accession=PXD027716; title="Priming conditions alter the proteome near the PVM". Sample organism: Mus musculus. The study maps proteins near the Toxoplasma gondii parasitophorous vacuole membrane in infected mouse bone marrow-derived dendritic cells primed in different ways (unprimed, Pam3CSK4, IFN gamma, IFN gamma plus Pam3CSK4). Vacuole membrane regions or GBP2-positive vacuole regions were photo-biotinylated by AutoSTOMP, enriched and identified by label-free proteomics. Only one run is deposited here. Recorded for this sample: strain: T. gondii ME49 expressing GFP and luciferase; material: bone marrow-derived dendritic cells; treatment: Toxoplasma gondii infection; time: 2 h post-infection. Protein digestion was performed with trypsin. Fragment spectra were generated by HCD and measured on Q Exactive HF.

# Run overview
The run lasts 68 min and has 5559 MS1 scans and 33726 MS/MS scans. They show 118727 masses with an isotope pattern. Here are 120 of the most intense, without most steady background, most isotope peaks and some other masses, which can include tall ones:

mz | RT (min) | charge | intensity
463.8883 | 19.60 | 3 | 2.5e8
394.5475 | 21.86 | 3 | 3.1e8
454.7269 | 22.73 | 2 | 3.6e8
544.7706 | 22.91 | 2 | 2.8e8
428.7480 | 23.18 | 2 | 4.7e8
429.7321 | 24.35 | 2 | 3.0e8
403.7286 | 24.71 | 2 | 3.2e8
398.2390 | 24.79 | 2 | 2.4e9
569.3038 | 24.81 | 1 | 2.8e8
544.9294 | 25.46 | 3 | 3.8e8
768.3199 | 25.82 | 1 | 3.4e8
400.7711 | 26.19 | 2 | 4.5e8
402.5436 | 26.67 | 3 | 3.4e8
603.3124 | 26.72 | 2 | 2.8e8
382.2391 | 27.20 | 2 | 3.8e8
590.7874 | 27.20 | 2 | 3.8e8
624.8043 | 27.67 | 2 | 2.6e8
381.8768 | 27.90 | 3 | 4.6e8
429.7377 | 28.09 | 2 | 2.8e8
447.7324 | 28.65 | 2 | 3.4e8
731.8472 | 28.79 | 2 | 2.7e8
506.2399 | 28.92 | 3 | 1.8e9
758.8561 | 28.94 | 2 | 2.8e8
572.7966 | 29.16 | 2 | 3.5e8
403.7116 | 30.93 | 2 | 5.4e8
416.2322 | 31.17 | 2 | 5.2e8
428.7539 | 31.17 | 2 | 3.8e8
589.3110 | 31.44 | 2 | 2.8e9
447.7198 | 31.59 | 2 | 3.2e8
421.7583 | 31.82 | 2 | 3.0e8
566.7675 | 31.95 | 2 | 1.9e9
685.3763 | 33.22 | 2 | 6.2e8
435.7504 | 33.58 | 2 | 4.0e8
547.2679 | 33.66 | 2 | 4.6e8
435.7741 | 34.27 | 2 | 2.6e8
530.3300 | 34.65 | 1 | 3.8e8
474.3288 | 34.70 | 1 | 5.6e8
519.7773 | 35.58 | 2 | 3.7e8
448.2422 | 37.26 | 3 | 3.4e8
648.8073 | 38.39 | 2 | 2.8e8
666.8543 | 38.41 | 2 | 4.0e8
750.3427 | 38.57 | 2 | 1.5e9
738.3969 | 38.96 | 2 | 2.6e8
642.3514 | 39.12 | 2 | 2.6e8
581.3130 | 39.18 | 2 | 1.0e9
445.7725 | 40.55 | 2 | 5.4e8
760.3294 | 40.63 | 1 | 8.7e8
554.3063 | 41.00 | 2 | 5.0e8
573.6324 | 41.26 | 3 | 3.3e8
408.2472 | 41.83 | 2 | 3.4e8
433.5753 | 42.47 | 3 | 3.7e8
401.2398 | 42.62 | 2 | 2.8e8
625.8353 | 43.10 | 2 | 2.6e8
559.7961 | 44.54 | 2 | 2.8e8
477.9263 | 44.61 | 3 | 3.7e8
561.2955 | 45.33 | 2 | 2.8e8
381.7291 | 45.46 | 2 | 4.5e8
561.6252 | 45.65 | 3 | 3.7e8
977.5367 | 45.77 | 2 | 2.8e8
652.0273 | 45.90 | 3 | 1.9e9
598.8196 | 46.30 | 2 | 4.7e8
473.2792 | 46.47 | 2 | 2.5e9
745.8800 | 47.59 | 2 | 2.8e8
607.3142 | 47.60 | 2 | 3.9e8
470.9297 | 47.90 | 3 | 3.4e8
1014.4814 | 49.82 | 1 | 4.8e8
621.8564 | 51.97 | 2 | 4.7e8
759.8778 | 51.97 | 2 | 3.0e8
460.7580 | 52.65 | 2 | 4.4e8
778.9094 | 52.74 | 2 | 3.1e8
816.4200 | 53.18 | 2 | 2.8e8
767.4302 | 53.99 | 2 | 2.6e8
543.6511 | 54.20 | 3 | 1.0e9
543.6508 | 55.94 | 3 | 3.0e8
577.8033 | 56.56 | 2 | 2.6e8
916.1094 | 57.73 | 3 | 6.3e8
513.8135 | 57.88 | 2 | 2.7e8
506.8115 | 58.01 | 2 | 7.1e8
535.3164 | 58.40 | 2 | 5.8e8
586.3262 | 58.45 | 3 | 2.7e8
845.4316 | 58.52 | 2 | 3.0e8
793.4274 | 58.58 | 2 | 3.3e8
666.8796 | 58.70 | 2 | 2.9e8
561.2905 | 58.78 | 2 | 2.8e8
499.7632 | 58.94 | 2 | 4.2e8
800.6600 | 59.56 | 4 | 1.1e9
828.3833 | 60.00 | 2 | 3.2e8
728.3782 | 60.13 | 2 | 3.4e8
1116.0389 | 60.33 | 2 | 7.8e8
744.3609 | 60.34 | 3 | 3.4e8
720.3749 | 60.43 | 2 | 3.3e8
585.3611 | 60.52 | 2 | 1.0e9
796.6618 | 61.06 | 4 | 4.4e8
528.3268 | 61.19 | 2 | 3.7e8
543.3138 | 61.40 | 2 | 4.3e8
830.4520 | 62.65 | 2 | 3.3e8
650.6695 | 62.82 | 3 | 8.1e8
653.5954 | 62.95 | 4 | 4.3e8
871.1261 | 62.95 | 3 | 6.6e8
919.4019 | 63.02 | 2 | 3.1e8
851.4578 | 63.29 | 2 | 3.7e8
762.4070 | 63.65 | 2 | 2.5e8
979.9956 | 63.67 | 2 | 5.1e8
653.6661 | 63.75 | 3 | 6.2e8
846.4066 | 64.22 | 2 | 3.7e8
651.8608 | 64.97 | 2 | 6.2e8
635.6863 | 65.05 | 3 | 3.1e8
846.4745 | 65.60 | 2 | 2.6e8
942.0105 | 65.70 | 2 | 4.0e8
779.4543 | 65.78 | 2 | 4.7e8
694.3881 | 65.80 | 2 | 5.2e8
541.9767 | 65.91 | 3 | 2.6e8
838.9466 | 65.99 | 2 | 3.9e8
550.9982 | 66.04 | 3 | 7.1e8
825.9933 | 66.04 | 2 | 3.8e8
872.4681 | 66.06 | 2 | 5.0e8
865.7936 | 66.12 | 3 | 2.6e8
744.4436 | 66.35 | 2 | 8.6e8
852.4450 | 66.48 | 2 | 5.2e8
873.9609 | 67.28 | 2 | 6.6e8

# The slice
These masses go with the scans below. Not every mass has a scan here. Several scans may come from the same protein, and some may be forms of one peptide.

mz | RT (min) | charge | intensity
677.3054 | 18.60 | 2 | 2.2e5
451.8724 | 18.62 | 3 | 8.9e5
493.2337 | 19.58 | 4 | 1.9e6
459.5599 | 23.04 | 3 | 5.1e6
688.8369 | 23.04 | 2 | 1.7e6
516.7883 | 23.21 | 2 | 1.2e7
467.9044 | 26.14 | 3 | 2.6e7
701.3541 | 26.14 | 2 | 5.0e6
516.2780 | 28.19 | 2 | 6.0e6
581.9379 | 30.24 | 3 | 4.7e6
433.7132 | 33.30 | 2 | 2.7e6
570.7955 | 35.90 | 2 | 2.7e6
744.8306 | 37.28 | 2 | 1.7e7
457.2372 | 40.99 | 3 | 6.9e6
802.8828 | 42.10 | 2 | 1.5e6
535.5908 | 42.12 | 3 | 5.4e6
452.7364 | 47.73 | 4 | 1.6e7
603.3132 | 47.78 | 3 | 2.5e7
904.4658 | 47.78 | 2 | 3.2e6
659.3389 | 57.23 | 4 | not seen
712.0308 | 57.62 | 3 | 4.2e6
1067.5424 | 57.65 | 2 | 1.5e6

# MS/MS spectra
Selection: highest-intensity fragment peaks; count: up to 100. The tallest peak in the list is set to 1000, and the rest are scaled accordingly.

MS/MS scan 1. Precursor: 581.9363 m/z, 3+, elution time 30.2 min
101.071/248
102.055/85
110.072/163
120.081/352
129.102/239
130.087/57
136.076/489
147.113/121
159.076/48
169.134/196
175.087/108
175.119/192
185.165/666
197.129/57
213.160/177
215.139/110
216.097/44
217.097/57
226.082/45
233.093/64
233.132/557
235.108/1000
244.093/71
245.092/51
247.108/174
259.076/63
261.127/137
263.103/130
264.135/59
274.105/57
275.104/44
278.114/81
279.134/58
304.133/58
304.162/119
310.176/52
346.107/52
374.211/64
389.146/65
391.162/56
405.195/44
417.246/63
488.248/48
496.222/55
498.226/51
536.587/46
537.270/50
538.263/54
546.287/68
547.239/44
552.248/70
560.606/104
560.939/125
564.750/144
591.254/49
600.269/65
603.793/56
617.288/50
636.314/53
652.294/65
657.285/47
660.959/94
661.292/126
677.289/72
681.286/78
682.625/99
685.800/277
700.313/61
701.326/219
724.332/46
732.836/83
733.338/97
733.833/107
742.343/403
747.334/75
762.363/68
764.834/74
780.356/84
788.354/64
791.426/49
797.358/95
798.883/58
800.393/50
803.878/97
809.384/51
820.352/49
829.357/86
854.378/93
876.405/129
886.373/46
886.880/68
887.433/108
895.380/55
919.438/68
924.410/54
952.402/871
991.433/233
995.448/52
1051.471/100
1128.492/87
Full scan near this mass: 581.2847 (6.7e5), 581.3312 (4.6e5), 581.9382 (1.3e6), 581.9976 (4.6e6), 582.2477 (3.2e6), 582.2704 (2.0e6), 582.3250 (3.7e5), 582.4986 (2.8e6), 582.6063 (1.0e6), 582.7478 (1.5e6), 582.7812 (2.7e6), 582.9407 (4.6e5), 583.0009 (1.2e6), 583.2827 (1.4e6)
Proposed peptide: M[+15.9949]ILGNAHDNSEELER (confidence 99%)
From: Serine/threonine-protein phosphatase 6 regulatory ankyrin repeat subunit B (Ankrd44, B2RXR6)
Assignments: {"y1": 175.12, "y2": 304.16, "y3": 417.25, "y4": 546.29, "y6": 762.36, "y7": 876.41, "y8": 991.43, "y8++": 496.22, "y9": 1128.49, "y9++": 564.75, "y10++": 600.27, "y11++": 657.29, "y12++": 685.80, "y13++": 742.34, "y14++": 798.88, "b2": 261.13, "b3": 374.21, "y12-NH3++": 677.29, "y13-H2O++": 733.34, "y13-NH3++": 733.83, "b2-CH4SO": 197.13, "b10-H2O": 1051.47, "b11-NH3++": 591.25, "a2": 233.13, "p-CH4SO+++": 560.61, "Imm-E": 102.06, "Imm-H": 110.07, "p-CH4SO+++ iso1": 560.94}
Probably co-isolated: DFQYNEEEM[+15.9949]KADKEEM[+15.9949]TR (4+), giving b2 263.10, b3 391.16, y4 552.25, y5 681.29, y6 809.38, y7 924.41, y8 995.45

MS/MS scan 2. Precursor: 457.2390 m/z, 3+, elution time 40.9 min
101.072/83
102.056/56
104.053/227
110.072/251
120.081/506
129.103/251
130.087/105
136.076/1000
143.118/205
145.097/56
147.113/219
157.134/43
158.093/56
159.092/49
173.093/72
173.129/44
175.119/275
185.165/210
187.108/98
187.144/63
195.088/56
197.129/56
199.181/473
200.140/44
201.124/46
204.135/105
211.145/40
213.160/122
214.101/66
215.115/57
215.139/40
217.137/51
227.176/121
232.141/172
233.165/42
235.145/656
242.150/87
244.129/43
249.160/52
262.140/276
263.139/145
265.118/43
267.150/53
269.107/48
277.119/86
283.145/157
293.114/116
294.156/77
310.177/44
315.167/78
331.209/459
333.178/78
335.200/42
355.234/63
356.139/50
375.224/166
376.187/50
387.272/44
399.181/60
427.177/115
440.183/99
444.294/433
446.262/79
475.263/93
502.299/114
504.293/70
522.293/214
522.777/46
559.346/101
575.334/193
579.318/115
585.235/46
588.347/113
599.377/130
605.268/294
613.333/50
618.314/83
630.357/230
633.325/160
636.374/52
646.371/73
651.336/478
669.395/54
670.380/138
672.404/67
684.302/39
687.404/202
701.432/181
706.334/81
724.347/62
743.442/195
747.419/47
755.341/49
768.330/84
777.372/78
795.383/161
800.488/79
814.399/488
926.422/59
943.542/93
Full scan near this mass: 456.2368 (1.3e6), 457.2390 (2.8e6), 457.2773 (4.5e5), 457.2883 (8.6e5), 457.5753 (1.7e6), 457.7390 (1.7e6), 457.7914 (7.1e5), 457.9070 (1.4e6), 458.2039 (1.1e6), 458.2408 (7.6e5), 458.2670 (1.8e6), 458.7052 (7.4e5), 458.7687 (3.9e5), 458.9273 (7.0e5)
Proposed peptide: ASMHPVTAMLVGR (confidence 99%)
From: Leukotriene A-4 hydrolase (Lta4h, P24527)
Assignments: {"y1": 175.12, "y2": 232.14, "y3": 331.21, "y4": 444.29, "y5": 575.33, "y6": 646.37, "y7": 747.42, "y9": 943.54, "b4": 427.18, "b7": 724.35, "b8": 795.38, "b9": 926.42, "y1-NH3": 158.09, "y2-NH3": 215.12, "b7-H2O": 706.33, "b8-H2O": 777.37, "a4": 399.18, "internal SMH": 356.14, "Imm-M": 104.05, "Imm-H": 110.07}
Probably co-isolated: GHVPLIAVC[+57.0215]DYK (3+), giving y1 147.11, b2 195.09, b3 294.16, y2 310.18, b5 504.29, y4 585.24, y5 684.30, y6 755.34

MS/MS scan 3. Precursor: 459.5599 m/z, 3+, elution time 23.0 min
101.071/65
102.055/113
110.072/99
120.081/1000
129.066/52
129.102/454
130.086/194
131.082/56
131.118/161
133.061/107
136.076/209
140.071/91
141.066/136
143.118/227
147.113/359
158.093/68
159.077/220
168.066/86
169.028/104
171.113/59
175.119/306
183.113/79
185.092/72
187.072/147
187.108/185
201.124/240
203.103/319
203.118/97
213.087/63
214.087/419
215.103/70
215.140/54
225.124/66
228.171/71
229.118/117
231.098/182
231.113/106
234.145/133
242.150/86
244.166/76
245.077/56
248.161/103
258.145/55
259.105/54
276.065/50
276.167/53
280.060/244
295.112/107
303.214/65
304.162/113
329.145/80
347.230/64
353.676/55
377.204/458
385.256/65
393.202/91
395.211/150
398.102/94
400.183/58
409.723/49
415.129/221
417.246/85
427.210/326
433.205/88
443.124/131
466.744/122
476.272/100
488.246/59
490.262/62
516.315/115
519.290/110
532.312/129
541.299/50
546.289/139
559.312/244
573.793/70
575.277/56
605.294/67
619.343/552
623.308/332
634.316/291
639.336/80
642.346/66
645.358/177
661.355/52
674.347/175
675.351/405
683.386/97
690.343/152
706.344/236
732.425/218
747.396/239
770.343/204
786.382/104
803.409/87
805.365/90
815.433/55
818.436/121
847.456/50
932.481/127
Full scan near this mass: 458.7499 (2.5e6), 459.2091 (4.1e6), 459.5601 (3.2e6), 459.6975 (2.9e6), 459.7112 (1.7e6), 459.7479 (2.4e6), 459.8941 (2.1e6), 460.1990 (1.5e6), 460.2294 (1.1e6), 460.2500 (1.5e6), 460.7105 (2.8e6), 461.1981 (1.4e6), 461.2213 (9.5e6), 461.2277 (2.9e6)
Proposed peptide: TEDVNALDSEKR (confidence 90%)
From: Serine/threonine-protein phosphatase 6 regulatory ankyrin repeat subunit B (Ankrd44, B2RXR6)
Assignments: {"y1": 175.12, "y2": 303.21, "y4": 519.29, "y5": 634.32, "y6": 747.40, "y7": 818.44, "y7++": 409.72, "y8": 932.48, "y8++": 466.74, "y10++": 573.79, "b2": 231.10, "y1-NH3": 158.09, "b2-H2O": 213.09, "a2": 203.10, "Imm-E": 102.06}

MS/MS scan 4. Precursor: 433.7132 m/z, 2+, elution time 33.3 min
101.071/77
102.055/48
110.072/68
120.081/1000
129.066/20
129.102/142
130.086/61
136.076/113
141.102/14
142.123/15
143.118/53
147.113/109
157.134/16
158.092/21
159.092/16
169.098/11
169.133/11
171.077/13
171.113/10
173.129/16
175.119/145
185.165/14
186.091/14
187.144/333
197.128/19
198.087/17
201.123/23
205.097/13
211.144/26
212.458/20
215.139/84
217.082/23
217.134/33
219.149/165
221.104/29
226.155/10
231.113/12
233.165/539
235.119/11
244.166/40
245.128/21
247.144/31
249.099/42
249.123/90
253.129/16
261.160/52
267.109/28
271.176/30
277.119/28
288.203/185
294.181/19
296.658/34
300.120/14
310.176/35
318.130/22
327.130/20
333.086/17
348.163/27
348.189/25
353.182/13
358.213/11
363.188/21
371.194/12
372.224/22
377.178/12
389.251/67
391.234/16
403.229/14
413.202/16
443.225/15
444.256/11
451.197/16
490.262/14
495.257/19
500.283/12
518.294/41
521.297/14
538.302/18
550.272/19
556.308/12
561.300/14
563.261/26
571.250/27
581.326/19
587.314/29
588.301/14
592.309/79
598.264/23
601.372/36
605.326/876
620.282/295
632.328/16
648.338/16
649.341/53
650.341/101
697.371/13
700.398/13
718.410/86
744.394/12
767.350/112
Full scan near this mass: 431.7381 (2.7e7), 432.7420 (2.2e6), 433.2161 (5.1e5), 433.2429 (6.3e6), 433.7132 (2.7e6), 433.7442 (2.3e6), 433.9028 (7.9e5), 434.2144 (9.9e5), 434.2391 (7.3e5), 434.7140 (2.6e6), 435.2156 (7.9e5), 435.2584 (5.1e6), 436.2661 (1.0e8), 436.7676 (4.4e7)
Proposed peptide: VFGC[+57.0215]DLR (confidence 99%)
From: Rho GTPase-activating protein 30 (Arhgap30, Q640N3)
Assignments: {"y1": 175.12, "y2": 288.20, "y3": 403.23, "y4": 563.26, "y5": 620.28, "y6": 767.35, "b2": 247.14, "y1-NH3": 158.09, "y2-NH3": 271.18, "a2": 219.15, "internal GC[+57.0215]D": 333.09, "Imm-F": 120.08}

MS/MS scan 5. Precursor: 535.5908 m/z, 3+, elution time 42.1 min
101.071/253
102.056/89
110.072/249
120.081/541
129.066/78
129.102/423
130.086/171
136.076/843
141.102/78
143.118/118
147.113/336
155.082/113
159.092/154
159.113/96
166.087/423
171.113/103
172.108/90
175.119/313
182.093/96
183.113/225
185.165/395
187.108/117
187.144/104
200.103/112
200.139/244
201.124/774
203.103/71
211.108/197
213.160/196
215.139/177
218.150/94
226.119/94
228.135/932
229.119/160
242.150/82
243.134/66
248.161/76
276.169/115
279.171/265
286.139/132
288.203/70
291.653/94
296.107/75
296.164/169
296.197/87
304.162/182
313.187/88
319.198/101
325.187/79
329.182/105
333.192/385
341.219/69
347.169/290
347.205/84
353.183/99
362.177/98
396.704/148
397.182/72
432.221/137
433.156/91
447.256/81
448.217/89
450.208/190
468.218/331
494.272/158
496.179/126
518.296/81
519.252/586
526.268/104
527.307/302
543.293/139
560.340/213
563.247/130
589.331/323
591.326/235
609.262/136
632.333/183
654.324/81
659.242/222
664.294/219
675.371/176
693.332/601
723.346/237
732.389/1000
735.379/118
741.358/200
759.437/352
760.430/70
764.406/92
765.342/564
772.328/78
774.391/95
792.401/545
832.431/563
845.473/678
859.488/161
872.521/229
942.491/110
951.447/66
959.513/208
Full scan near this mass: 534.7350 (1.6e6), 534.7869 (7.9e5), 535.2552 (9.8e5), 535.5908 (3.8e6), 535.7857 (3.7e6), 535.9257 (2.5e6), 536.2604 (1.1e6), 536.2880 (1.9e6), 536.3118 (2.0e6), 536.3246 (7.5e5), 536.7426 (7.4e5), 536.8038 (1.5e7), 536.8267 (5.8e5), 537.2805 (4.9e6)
Proposed peptide: KFSYQSVTTDDWK (confidence 99%)
From: Leukotriene A-4 hydrolase (Lta4h, P24527)
Assignments: {"y1": 147.11, "y2": 333.19, "y3": 448.22, "y4": 563.25, "y5": 664.29, "y6": 765.34, "y8": 951.45, "b2": 276.17, "b4": 526.27, "b5": 654.32, "b6": 741.36, "y1-H2O": 129.10, "y1-NH3": 130.09, "b6-H2O": 723.35, "b6-H2O++": 362.18, "Imm-Q": 101.07, "Imm-F": 120.08, "Imm-Y": 136.08, "Imm-W": 159.09}
Probably co-isolated: QAIGIALETR (2+), giving y1 175.12, b2 200.10, b3 313.19, y4 518.30, y5 589.33, y7 759.44, y8 872.52

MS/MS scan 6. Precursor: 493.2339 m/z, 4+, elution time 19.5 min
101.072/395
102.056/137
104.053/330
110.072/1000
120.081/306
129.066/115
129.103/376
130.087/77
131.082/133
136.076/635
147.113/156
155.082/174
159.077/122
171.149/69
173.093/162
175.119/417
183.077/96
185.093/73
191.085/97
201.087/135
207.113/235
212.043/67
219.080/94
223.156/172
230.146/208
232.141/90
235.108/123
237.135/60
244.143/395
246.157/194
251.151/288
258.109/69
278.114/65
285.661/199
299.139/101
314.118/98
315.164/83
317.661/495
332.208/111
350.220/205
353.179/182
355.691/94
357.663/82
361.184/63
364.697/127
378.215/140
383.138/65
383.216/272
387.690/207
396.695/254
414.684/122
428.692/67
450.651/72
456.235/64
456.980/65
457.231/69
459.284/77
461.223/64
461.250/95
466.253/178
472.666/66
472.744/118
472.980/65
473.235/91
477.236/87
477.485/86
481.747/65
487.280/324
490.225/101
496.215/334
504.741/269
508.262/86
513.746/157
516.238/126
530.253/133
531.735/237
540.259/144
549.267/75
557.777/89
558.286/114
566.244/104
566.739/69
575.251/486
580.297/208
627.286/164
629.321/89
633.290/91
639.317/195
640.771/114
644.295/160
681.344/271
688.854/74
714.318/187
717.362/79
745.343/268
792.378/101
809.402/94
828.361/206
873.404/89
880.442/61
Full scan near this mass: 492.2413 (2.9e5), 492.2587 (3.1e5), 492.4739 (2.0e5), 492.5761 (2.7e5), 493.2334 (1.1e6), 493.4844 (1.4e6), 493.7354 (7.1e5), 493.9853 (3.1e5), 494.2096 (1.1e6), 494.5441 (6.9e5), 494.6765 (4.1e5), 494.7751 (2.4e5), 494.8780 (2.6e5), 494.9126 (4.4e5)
Proposed peptide: HLVHM[+15.9949]ASFSAQTNM[+15.9949]HAR (confidence 99%)
From: Rho GTPase-activating protein 30 (Arhgap30, Q640N3)
Assignments: {"y1": 175.12, "y2": 246.16, "y3": 383.22, "y4": 530.25, "y5": 644.30, "y6": 745.34, "y7": 873.40, "y9++": 516.24, "y11++": 633.29, "b2": 251.15, "b3": 350.22, "b4": 487.28, "b4++": 244.14, "b5++": 317.66, "b6++": 353.18, "b7": 792.38, "b7++": 396.70, "b9++": 513.75, "b10++": 549.27, "y4-CH4SO": 466.25, "y5-CH4SO": 580.30, "y6-CH4SO": 681.34, "y7-CH4SO": 809.40, "y7-NH3++": 428.69, "y8-CH4SO": 880.44, "b3-H2O": 332.21, "b7-H2O++": 387.69, "b8-H2O++": 461.22, "b9-H2O++": 504.74, "b10-H2O++": 540.26, "a2": 223.16, "a4": 459.28, "p-CH4SO++++": 477.24, "internal AS-CO": 131.08, "internal AS": 159.08, "internal M[+15.9949]A-CO": 191.09, "internal SF-CO": 207.11, "internal M[+15.9949]A": 219.08, "internal SF": 235.11, "internal VH": 237.14, "Imm-Q": 101.07, "Imm-M": 104.05, "Imm-H": 110.07, "Imm-F": 120.08, "p-CH4SO++++ iso1": 477.49}

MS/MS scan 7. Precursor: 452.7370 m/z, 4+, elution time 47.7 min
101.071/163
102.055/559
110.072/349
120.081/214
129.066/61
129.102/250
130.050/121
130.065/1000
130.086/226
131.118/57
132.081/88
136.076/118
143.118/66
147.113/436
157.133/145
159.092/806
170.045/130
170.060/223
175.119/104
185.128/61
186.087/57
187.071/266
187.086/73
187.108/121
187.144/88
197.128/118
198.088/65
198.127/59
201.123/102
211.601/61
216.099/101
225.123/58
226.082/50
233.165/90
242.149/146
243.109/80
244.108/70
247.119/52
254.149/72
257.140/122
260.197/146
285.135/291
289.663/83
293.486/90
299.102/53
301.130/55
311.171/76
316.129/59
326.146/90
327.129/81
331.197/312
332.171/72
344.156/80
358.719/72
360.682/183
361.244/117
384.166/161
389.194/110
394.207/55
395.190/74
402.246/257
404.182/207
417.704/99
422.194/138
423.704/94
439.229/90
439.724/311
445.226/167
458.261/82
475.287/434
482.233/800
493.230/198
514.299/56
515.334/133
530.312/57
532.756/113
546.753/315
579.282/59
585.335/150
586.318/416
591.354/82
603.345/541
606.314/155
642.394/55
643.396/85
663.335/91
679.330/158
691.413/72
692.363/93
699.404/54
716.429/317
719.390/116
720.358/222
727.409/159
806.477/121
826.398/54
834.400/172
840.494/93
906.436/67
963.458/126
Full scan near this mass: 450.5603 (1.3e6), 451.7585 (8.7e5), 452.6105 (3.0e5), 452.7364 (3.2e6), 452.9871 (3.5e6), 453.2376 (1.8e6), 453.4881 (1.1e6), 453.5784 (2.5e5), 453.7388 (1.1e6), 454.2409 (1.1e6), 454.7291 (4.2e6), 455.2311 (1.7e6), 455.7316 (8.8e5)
Proposed peptide: HFHALGGWGELQNTIK (confidence 99%)
From: Leukotriene A-4 hydrolase (Lta4h, P24527)
Assignments: {"y1": 147.11, "y2": 260.20, "y3": 361.24, "y4": 475.29, "y5": 603.35, "y6": 716.43, "y6++": 358.72, "b2": 285.14, "b3": 422.19, "b3++": 211.60, "b4": 493.23, "b4++": 247.12, "b5": 606.31, "b6": 663.34, "b6++": 332.17, "b7": 720.36, "b7++": 360.68, "b8": 906.44, "b9": 963.46, "b9++": 482.23, "b10++": 546.75, "y1-H2O": 129.10, "y1-NH3": 130.09, "y4-NH3": 458.26, "y5-H2O": 585.34, "y5-NH3": 586.32, "y6-NH3": 699.40, "b3-H2O": 404.18, "a2": 257.14, "a7": 692.36, "internal AL-CO": 157.13, "internal AL": 185.13, "internal GE": 187.07, "internal NT-H2O": 198.09, "internal NT": 216.10, "internal LQ": 242.15, "internal QN": 243.11, "internal GW": 244.11, "internal GGW": 301.13, "internal QNT-H2O": 326.15, "internal QNT": 344.16, "Imm-Q": 101.07, "Imm-E": 102.06, "Imm-H": 110.07, "Imm-F": 120.08, "Imm-W": 159.09}

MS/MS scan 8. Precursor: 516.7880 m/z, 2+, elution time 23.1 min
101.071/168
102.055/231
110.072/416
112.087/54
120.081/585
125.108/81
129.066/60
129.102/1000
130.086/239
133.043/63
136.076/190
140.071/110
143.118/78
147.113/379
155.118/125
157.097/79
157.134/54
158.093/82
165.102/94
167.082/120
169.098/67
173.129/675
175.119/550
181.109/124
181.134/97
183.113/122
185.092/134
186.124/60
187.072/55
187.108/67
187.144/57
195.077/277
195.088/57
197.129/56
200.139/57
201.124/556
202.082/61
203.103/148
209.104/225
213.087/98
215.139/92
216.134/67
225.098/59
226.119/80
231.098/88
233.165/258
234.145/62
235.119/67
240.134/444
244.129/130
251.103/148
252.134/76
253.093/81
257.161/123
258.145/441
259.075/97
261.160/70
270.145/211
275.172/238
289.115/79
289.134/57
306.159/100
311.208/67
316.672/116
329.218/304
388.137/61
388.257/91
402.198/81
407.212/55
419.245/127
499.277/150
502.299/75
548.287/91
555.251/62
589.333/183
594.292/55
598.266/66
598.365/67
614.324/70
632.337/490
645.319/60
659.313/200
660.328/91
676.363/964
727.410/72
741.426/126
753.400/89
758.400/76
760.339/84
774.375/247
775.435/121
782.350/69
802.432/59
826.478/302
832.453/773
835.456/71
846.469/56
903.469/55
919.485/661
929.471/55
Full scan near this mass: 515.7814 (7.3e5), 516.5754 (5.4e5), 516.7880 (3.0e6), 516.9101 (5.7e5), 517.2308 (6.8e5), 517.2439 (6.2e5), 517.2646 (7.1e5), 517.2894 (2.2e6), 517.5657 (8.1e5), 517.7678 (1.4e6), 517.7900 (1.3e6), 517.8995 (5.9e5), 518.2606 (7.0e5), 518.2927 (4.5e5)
Proposed peptide: LSGVSSNIQK (confidence 99%)
From: Rho GTPase-activating protein 30 (Arhgap30, Q640N3)
Assignments: {"y1": 147.11, "y2": 275.17, "y3": 388.26, "y4": 502.30, "y5": 589.33, "y6": 676.36, "y7": 775.44, "y8": 832.45, "y9": 919.49, "b2": 201.12, "b3": 258.15, "b7": 645.32, "b8": 758.40, "y1-H2O": 129.10, "y1-NH3": 130.09, "y2-H2O": 257.16, "b2-H2O": 183.11, "b3-H2O": 240.13, "a2": 173.13, "internal SGV-H2O": 226.12, "internal SGV": 244.13, "internal SSN": 289.12, "internal SSNI": 402.20, "Imm-Q": 101.07}

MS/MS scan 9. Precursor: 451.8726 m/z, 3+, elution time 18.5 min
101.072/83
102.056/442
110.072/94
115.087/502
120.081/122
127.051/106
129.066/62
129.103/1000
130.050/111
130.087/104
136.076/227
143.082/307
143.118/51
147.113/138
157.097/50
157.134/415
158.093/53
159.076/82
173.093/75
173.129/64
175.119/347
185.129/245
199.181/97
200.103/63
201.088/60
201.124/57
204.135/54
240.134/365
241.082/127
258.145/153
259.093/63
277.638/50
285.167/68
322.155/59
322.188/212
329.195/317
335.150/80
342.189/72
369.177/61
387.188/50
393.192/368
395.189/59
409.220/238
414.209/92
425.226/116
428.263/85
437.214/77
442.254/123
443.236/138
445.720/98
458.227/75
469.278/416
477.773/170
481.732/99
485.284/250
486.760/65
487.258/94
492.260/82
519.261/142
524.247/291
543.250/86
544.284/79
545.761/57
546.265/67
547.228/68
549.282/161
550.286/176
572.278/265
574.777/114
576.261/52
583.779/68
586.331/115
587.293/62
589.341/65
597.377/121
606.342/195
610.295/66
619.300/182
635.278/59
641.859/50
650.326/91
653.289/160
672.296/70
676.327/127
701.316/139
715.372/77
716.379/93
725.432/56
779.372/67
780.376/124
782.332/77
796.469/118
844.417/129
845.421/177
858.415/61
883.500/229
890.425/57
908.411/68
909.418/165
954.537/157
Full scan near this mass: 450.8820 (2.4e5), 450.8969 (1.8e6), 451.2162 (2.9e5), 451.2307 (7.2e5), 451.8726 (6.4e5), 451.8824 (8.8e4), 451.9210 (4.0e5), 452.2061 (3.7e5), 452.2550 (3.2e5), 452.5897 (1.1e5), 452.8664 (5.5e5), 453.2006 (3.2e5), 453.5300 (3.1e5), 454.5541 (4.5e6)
Proposed peptide: RQGTEEEDSFR (confidence 99%)
From: Protein mono-ADP-ribosyltransferase PARP3 (Parp3, Q3ULW8)
Assignments: {"y1": 175.12, "y2": 322.19, "y3": 409.22, "y4": 524.25, "y5": 653.29, "y6": 782.33, "b2": 285.17, "b3": 342.19, "b4": 443.24, "b5": 572.28, "b6": 701.32, "y1-NH3": 158.09, "y5-H2O": 635.28, "b4-H2O": 425.23, "b5-H2O++": 277.64, "a5": 544.28, "Imm-Q": 101.07, "Imm-E": 102.06, "Imm-F": 120.08}
Probably co-isolated: LAEKEETGVAM[+15.9949]R (3+), giving b2 185.13, y2 322.16, y3 393.19, y4 492.26, y5 549.28, y6 650.33, y7 779.37, b8 858.42, y8 908.41

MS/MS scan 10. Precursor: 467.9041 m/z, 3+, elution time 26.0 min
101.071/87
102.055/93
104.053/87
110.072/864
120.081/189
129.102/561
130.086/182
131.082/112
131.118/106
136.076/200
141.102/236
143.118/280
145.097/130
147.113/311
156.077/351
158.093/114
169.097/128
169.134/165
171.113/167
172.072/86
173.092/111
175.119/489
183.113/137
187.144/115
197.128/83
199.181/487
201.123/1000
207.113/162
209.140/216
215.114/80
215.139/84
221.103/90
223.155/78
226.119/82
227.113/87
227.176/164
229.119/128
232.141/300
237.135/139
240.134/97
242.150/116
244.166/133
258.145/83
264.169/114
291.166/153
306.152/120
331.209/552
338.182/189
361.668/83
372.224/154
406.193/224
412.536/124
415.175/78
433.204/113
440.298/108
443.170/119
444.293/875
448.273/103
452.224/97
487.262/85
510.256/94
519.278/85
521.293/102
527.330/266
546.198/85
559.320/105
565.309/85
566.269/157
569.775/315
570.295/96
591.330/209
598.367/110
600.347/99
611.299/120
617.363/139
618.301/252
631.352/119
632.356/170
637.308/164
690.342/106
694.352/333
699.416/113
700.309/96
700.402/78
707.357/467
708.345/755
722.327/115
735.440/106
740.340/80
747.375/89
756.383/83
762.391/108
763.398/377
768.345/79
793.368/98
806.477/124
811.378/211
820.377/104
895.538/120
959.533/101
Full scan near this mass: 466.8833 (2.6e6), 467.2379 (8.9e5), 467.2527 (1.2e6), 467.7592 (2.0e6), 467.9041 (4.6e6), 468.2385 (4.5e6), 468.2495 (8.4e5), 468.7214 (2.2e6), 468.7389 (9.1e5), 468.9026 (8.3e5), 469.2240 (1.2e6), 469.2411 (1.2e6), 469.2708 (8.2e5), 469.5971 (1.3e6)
Against scan 2, the neutral mass is about 32.00 Da heavier. Shared peaks include that scan's y1, y2, y3 and y4.
Proposed peptide: ASM[+15.9949]HPVTAM[+15.9949]LVGR (confidence 99%)
From: Leukotriene A-4 hydrolase (Lta4h, P24527)
Assignments: {"y1": 175.12, "y2": 232.14, "y3": 331.21, "y4": 444.29, "y5": 591.33, "y9": 959.53, "b4": 443.17, "b7": 740.34, "b8": 811.38, "b8++": 406.19, "y1-NH3": 158.09, "y2-NH3": 215.11, "y5-CH4SO": 527.33, "y6-CH4SO": 598.37, "y7-CH4SO": 699.42, "y9-CH4SO": 895.54, "b7-H2O": 722.33, "b7-H2O++": 361.67, "b8-CH4SO": 747.38, "b8-H2O": 793.37, "a2": 131.08, "a4": 415.18, "Imm-M": 104.05, "Imm-H": 110.07}

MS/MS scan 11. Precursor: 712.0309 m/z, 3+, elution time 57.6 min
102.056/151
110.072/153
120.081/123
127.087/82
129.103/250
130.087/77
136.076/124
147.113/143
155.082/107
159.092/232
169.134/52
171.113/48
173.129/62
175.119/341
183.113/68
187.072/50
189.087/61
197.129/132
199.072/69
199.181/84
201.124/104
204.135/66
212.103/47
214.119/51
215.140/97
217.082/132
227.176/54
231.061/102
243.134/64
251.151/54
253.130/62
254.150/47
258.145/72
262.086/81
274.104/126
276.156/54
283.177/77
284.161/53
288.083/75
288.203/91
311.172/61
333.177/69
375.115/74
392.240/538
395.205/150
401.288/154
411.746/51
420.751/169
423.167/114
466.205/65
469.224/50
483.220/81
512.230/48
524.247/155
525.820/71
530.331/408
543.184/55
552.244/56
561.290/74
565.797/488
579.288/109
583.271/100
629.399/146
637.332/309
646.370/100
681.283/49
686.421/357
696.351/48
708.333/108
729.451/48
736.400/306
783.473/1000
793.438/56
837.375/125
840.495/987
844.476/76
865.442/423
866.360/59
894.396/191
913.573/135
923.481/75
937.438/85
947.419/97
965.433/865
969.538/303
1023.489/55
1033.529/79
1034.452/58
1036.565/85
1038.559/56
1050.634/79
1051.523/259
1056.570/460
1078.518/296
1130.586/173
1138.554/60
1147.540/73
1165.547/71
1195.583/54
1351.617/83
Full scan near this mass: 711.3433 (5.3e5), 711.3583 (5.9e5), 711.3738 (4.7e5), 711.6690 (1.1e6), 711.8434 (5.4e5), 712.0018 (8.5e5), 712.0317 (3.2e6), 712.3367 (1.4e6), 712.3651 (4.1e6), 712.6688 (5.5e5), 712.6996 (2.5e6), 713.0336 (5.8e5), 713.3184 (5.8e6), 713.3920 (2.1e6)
Proposed peptide: GVGDHLEEGALSEGPGVELLR (confidence 99%)
From: Rho GTPase-activating protein 30 (Arhgap30, Q640N3)
Assignments: {"y1": 175.12, "y2": 288.20, "y3": 401.29, "y4": 530.33, "y5": 629.40, "y6": 686.42, "y7": 783.47, "y7++": 392.24, "y8": 840.50, "y8++": 420.75, "y9": 969.54, "y10": 1056.57, "b3": 214.12, "b5": 466.21, "b6": 579.29, "b7": 708.33, "b8": 837.38, "b9": 894.40, "b10": 965.43, "b10++": 483.22, "b11": 1078.52, "b12": 1165.55, "b14": 1351.62, "y8-H2O++": 411.75, "y10-H2O": 1038.56, "b10-H2O": 947.42, "b12-H2O": 1147.54, "a2": 129.10, "a10": 937.44, "internal GP-CO": 127.09, "internal GP": 155.08, "internal LS-CO": 173.13, "internal LS-H2O": 183.11, "internal EG": 187.07, "internal SE-CO": 189.09, "internal SE-H2O": 199.07, "internal LL-CO": 199.18, "internal LS": 201.12, "internal GPG": 212.10, "internal LE-CO": 215.14, "internal SE": 217.08, "internal LL": 227.18, "internal LE": 243.13, "internal HL": 251.15, "internal PGV": 254.15, "internal SEG": 274.10, "internal GPGV": 311.17, "Imm-E": 102.06, "Imm-H": 110.07}

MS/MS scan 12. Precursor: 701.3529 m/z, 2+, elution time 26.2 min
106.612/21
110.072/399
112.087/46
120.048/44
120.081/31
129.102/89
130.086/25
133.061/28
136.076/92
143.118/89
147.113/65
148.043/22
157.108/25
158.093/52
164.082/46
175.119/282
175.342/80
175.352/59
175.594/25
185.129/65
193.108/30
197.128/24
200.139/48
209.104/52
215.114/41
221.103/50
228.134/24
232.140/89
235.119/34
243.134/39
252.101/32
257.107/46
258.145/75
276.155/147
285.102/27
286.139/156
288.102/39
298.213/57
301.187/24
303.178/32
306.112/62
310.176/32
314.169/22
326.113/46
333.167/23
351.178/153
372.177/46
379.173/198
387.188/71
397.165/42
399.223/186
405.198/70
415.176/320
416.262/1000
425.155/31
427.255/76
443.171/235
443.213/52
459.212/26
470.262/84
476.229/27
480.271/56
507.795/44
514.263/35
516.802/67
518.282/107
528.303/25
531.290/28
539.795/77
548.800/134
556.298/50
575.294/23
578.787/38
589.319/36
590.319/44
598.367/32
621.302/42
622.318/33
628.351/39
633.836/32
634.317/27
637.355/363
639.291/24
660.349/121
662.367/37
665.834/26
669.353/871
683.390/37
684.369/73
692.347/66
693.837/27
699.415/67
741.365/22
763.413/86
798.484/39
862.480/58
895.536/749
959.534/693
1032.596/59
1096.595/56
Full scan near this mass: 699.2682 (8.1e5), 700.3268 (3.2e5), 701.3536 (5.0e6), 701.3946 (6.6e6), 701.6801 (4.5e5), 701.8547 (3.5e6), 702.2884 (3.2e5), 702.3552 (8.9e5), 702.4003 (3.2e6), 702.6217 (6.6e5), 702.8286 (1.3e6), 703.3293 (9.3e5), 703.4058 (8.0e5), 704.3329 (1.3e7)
The same neutral mass as scan 10, at another charge and at about the same time. Shared peaks include that scan's b4, y1, y2 and y9.
Proposed peptide: ASM[+15.9949]HPVTAM[+15.9949]LVGR (confidence 99%)
From: Leukotriene A-4 hydrolase (Lta4h, P24527)
Assignments: {"y1": 175.12, "y2": 232.14, "y6": 662.37, "y7": 763.41, "y8": 862.48, "y9": 959.53, "y9++": 480.27, "y10": 1096.60, "y10++": 548.80, "y11++": 622.32, "y12++": 665.83, "b3": 306.11, "b4": 443.17, "b6": 639.29, "y1-H2O": 157.11, "y1-NH3": 158.09, "y2-NH3": 215.11, "y6-CH4SO": 598.37, "y7-CH4SO": 699.42, "y8-CH4SO": 798.48, "y9-CH4SO": 895.54, "y10-CH4SO": 1032.60, "y10-CH4SO++": 516.80, "y10-H2O++": 539.80, "y11-CH4SO++": 590.32, "y12-CH4SO++": 633.84, "b3-H2O": 288.10, "b4-CH4SO": 379.17, "b5-CH4SO": 476.23, "b6-CH4SO": 575.29, "a4": 415.18, "p-CH4SO++": 669.35, "p-H2O++": 692.35, "Imm-H": 110.07, "Imm-R-NH3": 112.09}

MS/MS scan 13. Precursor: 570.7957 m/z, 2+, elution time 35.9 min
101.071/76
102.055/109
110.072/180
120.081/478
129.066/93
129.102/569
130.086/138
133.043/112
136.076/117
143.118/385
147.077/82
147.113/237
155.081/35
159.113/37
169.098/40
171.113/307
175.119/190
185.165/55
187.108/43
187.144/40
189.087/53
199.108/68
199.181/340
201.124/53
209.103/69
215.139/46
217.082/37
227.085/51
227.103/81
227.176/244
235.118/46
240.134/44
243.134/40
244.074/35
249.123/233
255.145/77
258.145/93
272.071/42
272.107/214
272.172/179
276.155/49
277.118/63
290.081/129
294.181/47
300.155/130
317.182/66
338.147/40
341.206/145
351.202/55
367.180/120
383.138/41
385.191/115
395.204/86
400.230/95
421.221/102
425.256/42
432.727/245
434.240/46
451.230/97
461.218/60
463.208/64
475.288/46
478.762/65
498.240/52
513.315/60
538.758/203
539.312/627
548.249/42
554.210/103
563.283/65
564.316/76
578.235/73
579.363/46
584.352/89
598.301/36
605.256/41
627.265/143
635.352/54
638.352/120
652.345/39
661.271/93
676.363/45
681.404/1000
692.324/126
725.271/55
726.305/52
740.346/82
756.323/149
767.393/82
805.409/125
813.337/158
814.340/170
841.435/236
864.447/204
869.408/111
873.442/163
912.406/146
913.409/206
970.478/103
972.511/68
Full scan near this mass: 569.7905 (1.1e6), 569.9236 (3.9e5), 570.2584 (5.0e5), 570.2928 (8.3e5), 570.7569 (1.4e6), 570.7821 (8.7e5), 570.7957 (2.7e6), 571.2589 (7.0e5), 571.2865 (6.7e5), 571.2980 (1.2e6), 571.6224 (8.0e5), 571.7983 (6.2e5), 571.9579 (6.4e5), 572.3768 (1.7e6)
Proposed peptide: GLEC[+57.0215]PALQPR (confidence 99%)
From: Rho GTPase-activating protein 30 (Arhgap30, Q640N3)
Assignments: {"y1": 175.12, "y2": 272.17, "y3": 400.23, "y4": 513.32, "y5": 584.35, "y6": 681.40, "y6++": 341.21, "y7": 841.44, "y7++": 421.22, "y8": 970.48, "b2": 171.11, "b3": 300.16, "y2-NH3": 255.15, "a2": 143.12, "Imm-Q": 101.07, "Imm-E": 102.06, "Imm-C(cam)": 133.04}

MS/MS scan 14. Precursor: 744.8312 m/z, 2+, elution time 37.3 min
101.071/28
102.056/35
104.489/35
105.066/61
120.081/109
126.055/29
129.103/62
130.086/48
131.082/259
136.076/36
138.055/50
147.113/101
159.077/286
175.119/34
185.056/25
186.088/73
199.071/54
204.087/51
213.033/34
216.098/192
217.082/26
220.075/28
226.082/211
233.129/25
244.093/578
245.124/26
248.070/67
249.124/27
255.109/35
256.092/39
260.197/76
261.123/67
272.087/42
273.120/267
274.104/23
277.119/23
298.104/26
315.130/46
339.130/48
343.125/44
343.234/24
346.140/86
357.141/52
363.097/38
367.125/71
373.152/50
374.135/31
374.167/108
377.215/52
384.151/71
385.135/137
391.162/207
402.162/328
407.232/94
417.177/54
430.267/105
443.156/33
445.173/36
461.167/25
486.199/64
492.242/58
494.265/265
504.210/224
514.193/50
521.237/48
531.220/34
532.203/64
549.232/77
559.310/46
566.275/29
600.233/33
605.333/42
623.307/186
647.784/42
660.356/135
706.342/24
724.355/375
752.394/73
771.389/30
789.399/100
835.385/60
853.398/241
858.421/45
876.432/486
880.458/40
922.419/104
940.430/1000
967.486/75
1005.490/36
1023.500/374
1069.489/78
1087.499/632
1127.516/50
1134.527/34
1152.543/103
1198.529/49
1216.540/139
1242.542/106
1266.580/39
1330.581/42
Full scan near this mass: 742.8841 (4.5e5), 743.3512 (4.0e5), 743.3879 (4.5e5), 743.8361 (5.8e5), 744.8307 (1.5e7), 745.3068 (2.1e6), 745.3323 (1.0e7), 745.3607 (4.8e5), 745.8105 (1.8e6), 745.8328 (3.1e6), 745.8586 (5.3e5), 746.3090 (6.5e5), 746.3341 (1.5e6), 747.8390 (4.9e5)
Proposed peptide: SANEFSETESM[+15.9949]LK (confidence 99%)
From: Leukotriene A-4 hydrolase (Lta4h, P24527)
Assignments: {"y1": 147.11, "y2": 260.20, "y3": 407.23, "y4": 494.27, "y5": 623.31, "y6": 724.36, "y7": 853.40, "y8": 940.43, "y9": 1087.50, "y10": 1216.54, "y11": 1330.58, "b2": 159.08, "b3": 273.12, "b4": 402.16, "b5": 549.23, "y1-H2O": 129.10, "y1-NH3": 130.09, "y3-CH4SO": 343.23, "y4-CH4SO": 430.27, "y5-CH4SO": 559.31, "y6-CH4SO": 660.36, "y6-H2O": 706.34, "y7-CH4SO": 789.40, "y7-H2O": 835.39, "y8-CH4SO": 876.43, "y8-H2O": 922.42, "y9-CH4SO": 1023.50, "y9-H2O": 1069.49, "y10-CH4SO": 1152.54, "y10-H2O": 1198.53, "y11-CH4SO": 1266.58, "b3-H2O": 255.11, "b3-NH3": 256.09, "b4-H2O": 384.15, "b4-NH3": 385.14, "b5-H2O": 531.22, "b5-NH3": 532.20, "a2": 131.08, "a3": 245.12, "a4": 374.17, "a5": 521.24, "internal AN": 186.09, "internal SE-H2O": 199.07, "internal NE-CO": 216.10, "internal SE": 217.08, "internal NE-H2O": 226.08, "internal NE": 244.09, "internal EF-CO": 249.12, "internal EF": 277.12, "internal ANE": 315.13, "internal NEF-H2O": 373.15, "internal NEF": 391.16, "Imm-E": 102.06, "Imm-F": 120.08}

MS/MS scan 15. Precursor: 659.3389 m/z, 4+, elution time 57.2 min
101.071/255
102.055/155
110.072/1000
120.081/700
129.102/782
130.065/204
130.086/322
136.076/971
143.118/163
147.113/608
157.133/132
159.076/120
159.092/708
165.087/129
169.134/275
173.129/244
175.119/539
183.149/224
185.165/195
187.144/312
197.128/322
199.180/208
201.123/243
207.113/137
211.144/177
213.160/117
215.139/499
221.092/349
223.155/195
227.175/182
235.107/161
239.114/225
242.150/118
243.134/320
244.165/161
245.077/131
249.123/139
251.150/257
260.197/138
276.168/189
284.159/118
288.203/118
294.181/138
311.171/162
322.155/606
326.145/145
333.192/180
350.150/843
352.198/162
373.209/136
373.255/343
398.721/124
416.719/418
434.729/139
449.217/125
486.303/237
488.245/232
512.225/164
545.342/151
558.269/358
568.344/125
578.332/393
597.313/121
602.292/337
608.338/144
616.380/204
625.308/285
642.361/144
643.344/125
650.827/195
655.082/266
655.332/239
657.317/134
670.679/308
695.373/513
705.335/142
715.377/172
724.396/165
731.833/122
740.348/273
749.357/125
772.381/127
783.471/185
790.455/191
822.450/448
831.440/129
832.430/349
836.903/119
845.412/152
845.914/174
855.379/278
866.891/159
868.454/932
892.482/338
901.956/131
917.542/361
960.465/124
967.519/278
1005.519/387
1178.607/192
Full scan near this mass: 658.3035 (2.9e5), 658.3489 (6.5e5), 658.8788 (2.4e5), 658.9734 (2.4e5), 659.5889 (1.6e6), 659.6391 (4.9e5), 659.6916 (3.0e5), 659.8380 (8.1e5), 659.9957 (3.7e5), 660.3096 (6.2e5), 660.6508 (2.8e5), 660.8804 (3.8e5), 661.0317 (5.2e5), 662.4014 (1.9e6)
Proposed peptide: WSTHIPLDEERDPLLHSFSNLK (confidence 90%)
From: Golgi-specific brefeldin A-resistance guanine nucleotide exchange factor 1 (Gbf1, Q6DFZ1)
Assignments: {"y1": 147.11, "y2": 260.20, "y5": 608.34, "y6": 695.37, "y7": 832.43, "y7++": 416.72, "y10++": 578.33, "y17++": 1005.52, "y17+++": 670.68, "b4": 512.23, "b5": 625.31, "b12++": 740.35, "b14++": 845.41, "b15++": 901.96, "y1-H2O": 129.10, "y1-NH3": 130.09, "b12-NH3++": 731.83, "b14-NH3++": 836.90, "a5": 597.31, "p-NH3++++": 655.08, "internal STH": 326.15, "internal THI": 352.20, "Imm-E": 102.06, "Imm-H": 110.07, "Imm-F": 120.08, "Imm-W": 159.09, "p-NH3++++ iso1": 655.33, "b14++ iso1": 845.91}

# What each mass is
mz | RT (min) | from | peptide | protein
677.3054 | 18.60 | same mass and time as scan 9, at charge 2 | RQGTEEEDSFR | Parp3
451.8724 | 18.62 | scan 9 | RQGTEEEDSFR | Parp3
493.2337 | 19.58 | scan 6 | HLVHM[+15.9949]ASFSAQTNM[+15.9949]HAR | Arhgap30
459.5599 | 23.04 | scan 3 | TEDVNALDSEKR | Ankrd44
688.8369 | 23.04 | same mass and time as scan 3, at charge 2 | TEDVNALDSEKR | Ankrd44
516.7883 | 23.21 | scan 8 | LSGVSSNIQK | Arhgap30
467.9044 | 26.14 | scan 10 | ASM[+15.9949]HPVTAM[+15.9949]LVGR | Lta4h
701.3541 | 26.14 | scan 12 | ASM[+15.9949]HPVTAM[+15.9949]LVGR | Lta4h
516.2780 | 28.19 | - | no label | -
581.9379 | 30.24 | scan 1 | M[+15.9949]ILGNAHDNSEELER | Ankrd44
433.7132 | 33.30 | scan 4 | VFGC[+57.0215]DLR | Arhgap30
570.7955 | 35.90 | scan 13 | GLEC[+57.0215]PALQPR | Arhgap30
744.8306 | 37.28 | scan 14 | SANEFSETESM[+15.9949]LK | Lta4h
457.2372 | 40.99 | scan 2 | ASMHPVTAMLVGR | Lta4h
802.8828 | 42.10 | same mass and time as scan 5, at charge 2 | KFSYQSVTTDDWK | Lta4h
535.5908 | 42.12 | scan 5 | KFSYQSVTTDDWK | Lta4h
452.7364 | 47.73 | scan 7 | HFHALGGWGELQNTIK | Lta4h
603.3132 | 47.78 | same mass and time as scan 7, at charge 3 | HFHALGGWGELQNTIK | Lta4h
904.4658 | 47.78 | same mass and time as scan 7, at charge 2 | HFHALGGWGELQNTIK | Lta4h
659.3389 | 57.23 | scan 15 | WSTHIPLDEERDPLLHSFSNLK | Gbf1
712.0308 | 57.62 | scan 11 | GVGDHLEEGALSEGPGVELLR | Arhgap30
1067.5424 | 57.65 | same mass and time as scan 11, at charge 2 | GVGDHLEEGALSEGPGVELLR | Arhgap30

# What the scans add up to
- Scans 1 and 3: 2 peptides of Serine/threonine-protein phosphatase 6 regulatory ankyrin repeat subunit B (Ankrd44, B2RXR6). These scans cover residues 31-42 and 488-502 of its 993 residues.
- Scans 2, 5, 7, 10, 12 and 14: 4 peptides of Leukotriene A-4 hydrolase (Lta4h, P24527). These scans cover residues 231-243, 340-355, 414-426 and 594-606 of its 611 residues.
- Scans 4, 6, 8, 11 and 13: 5 peptides of Rho GTPase-activating protein 30 (Arhgap30, Q640N3). These scans cover residues 17-23, 56-65, 151-167, 444-453 and 852-872 of its 1101 residues.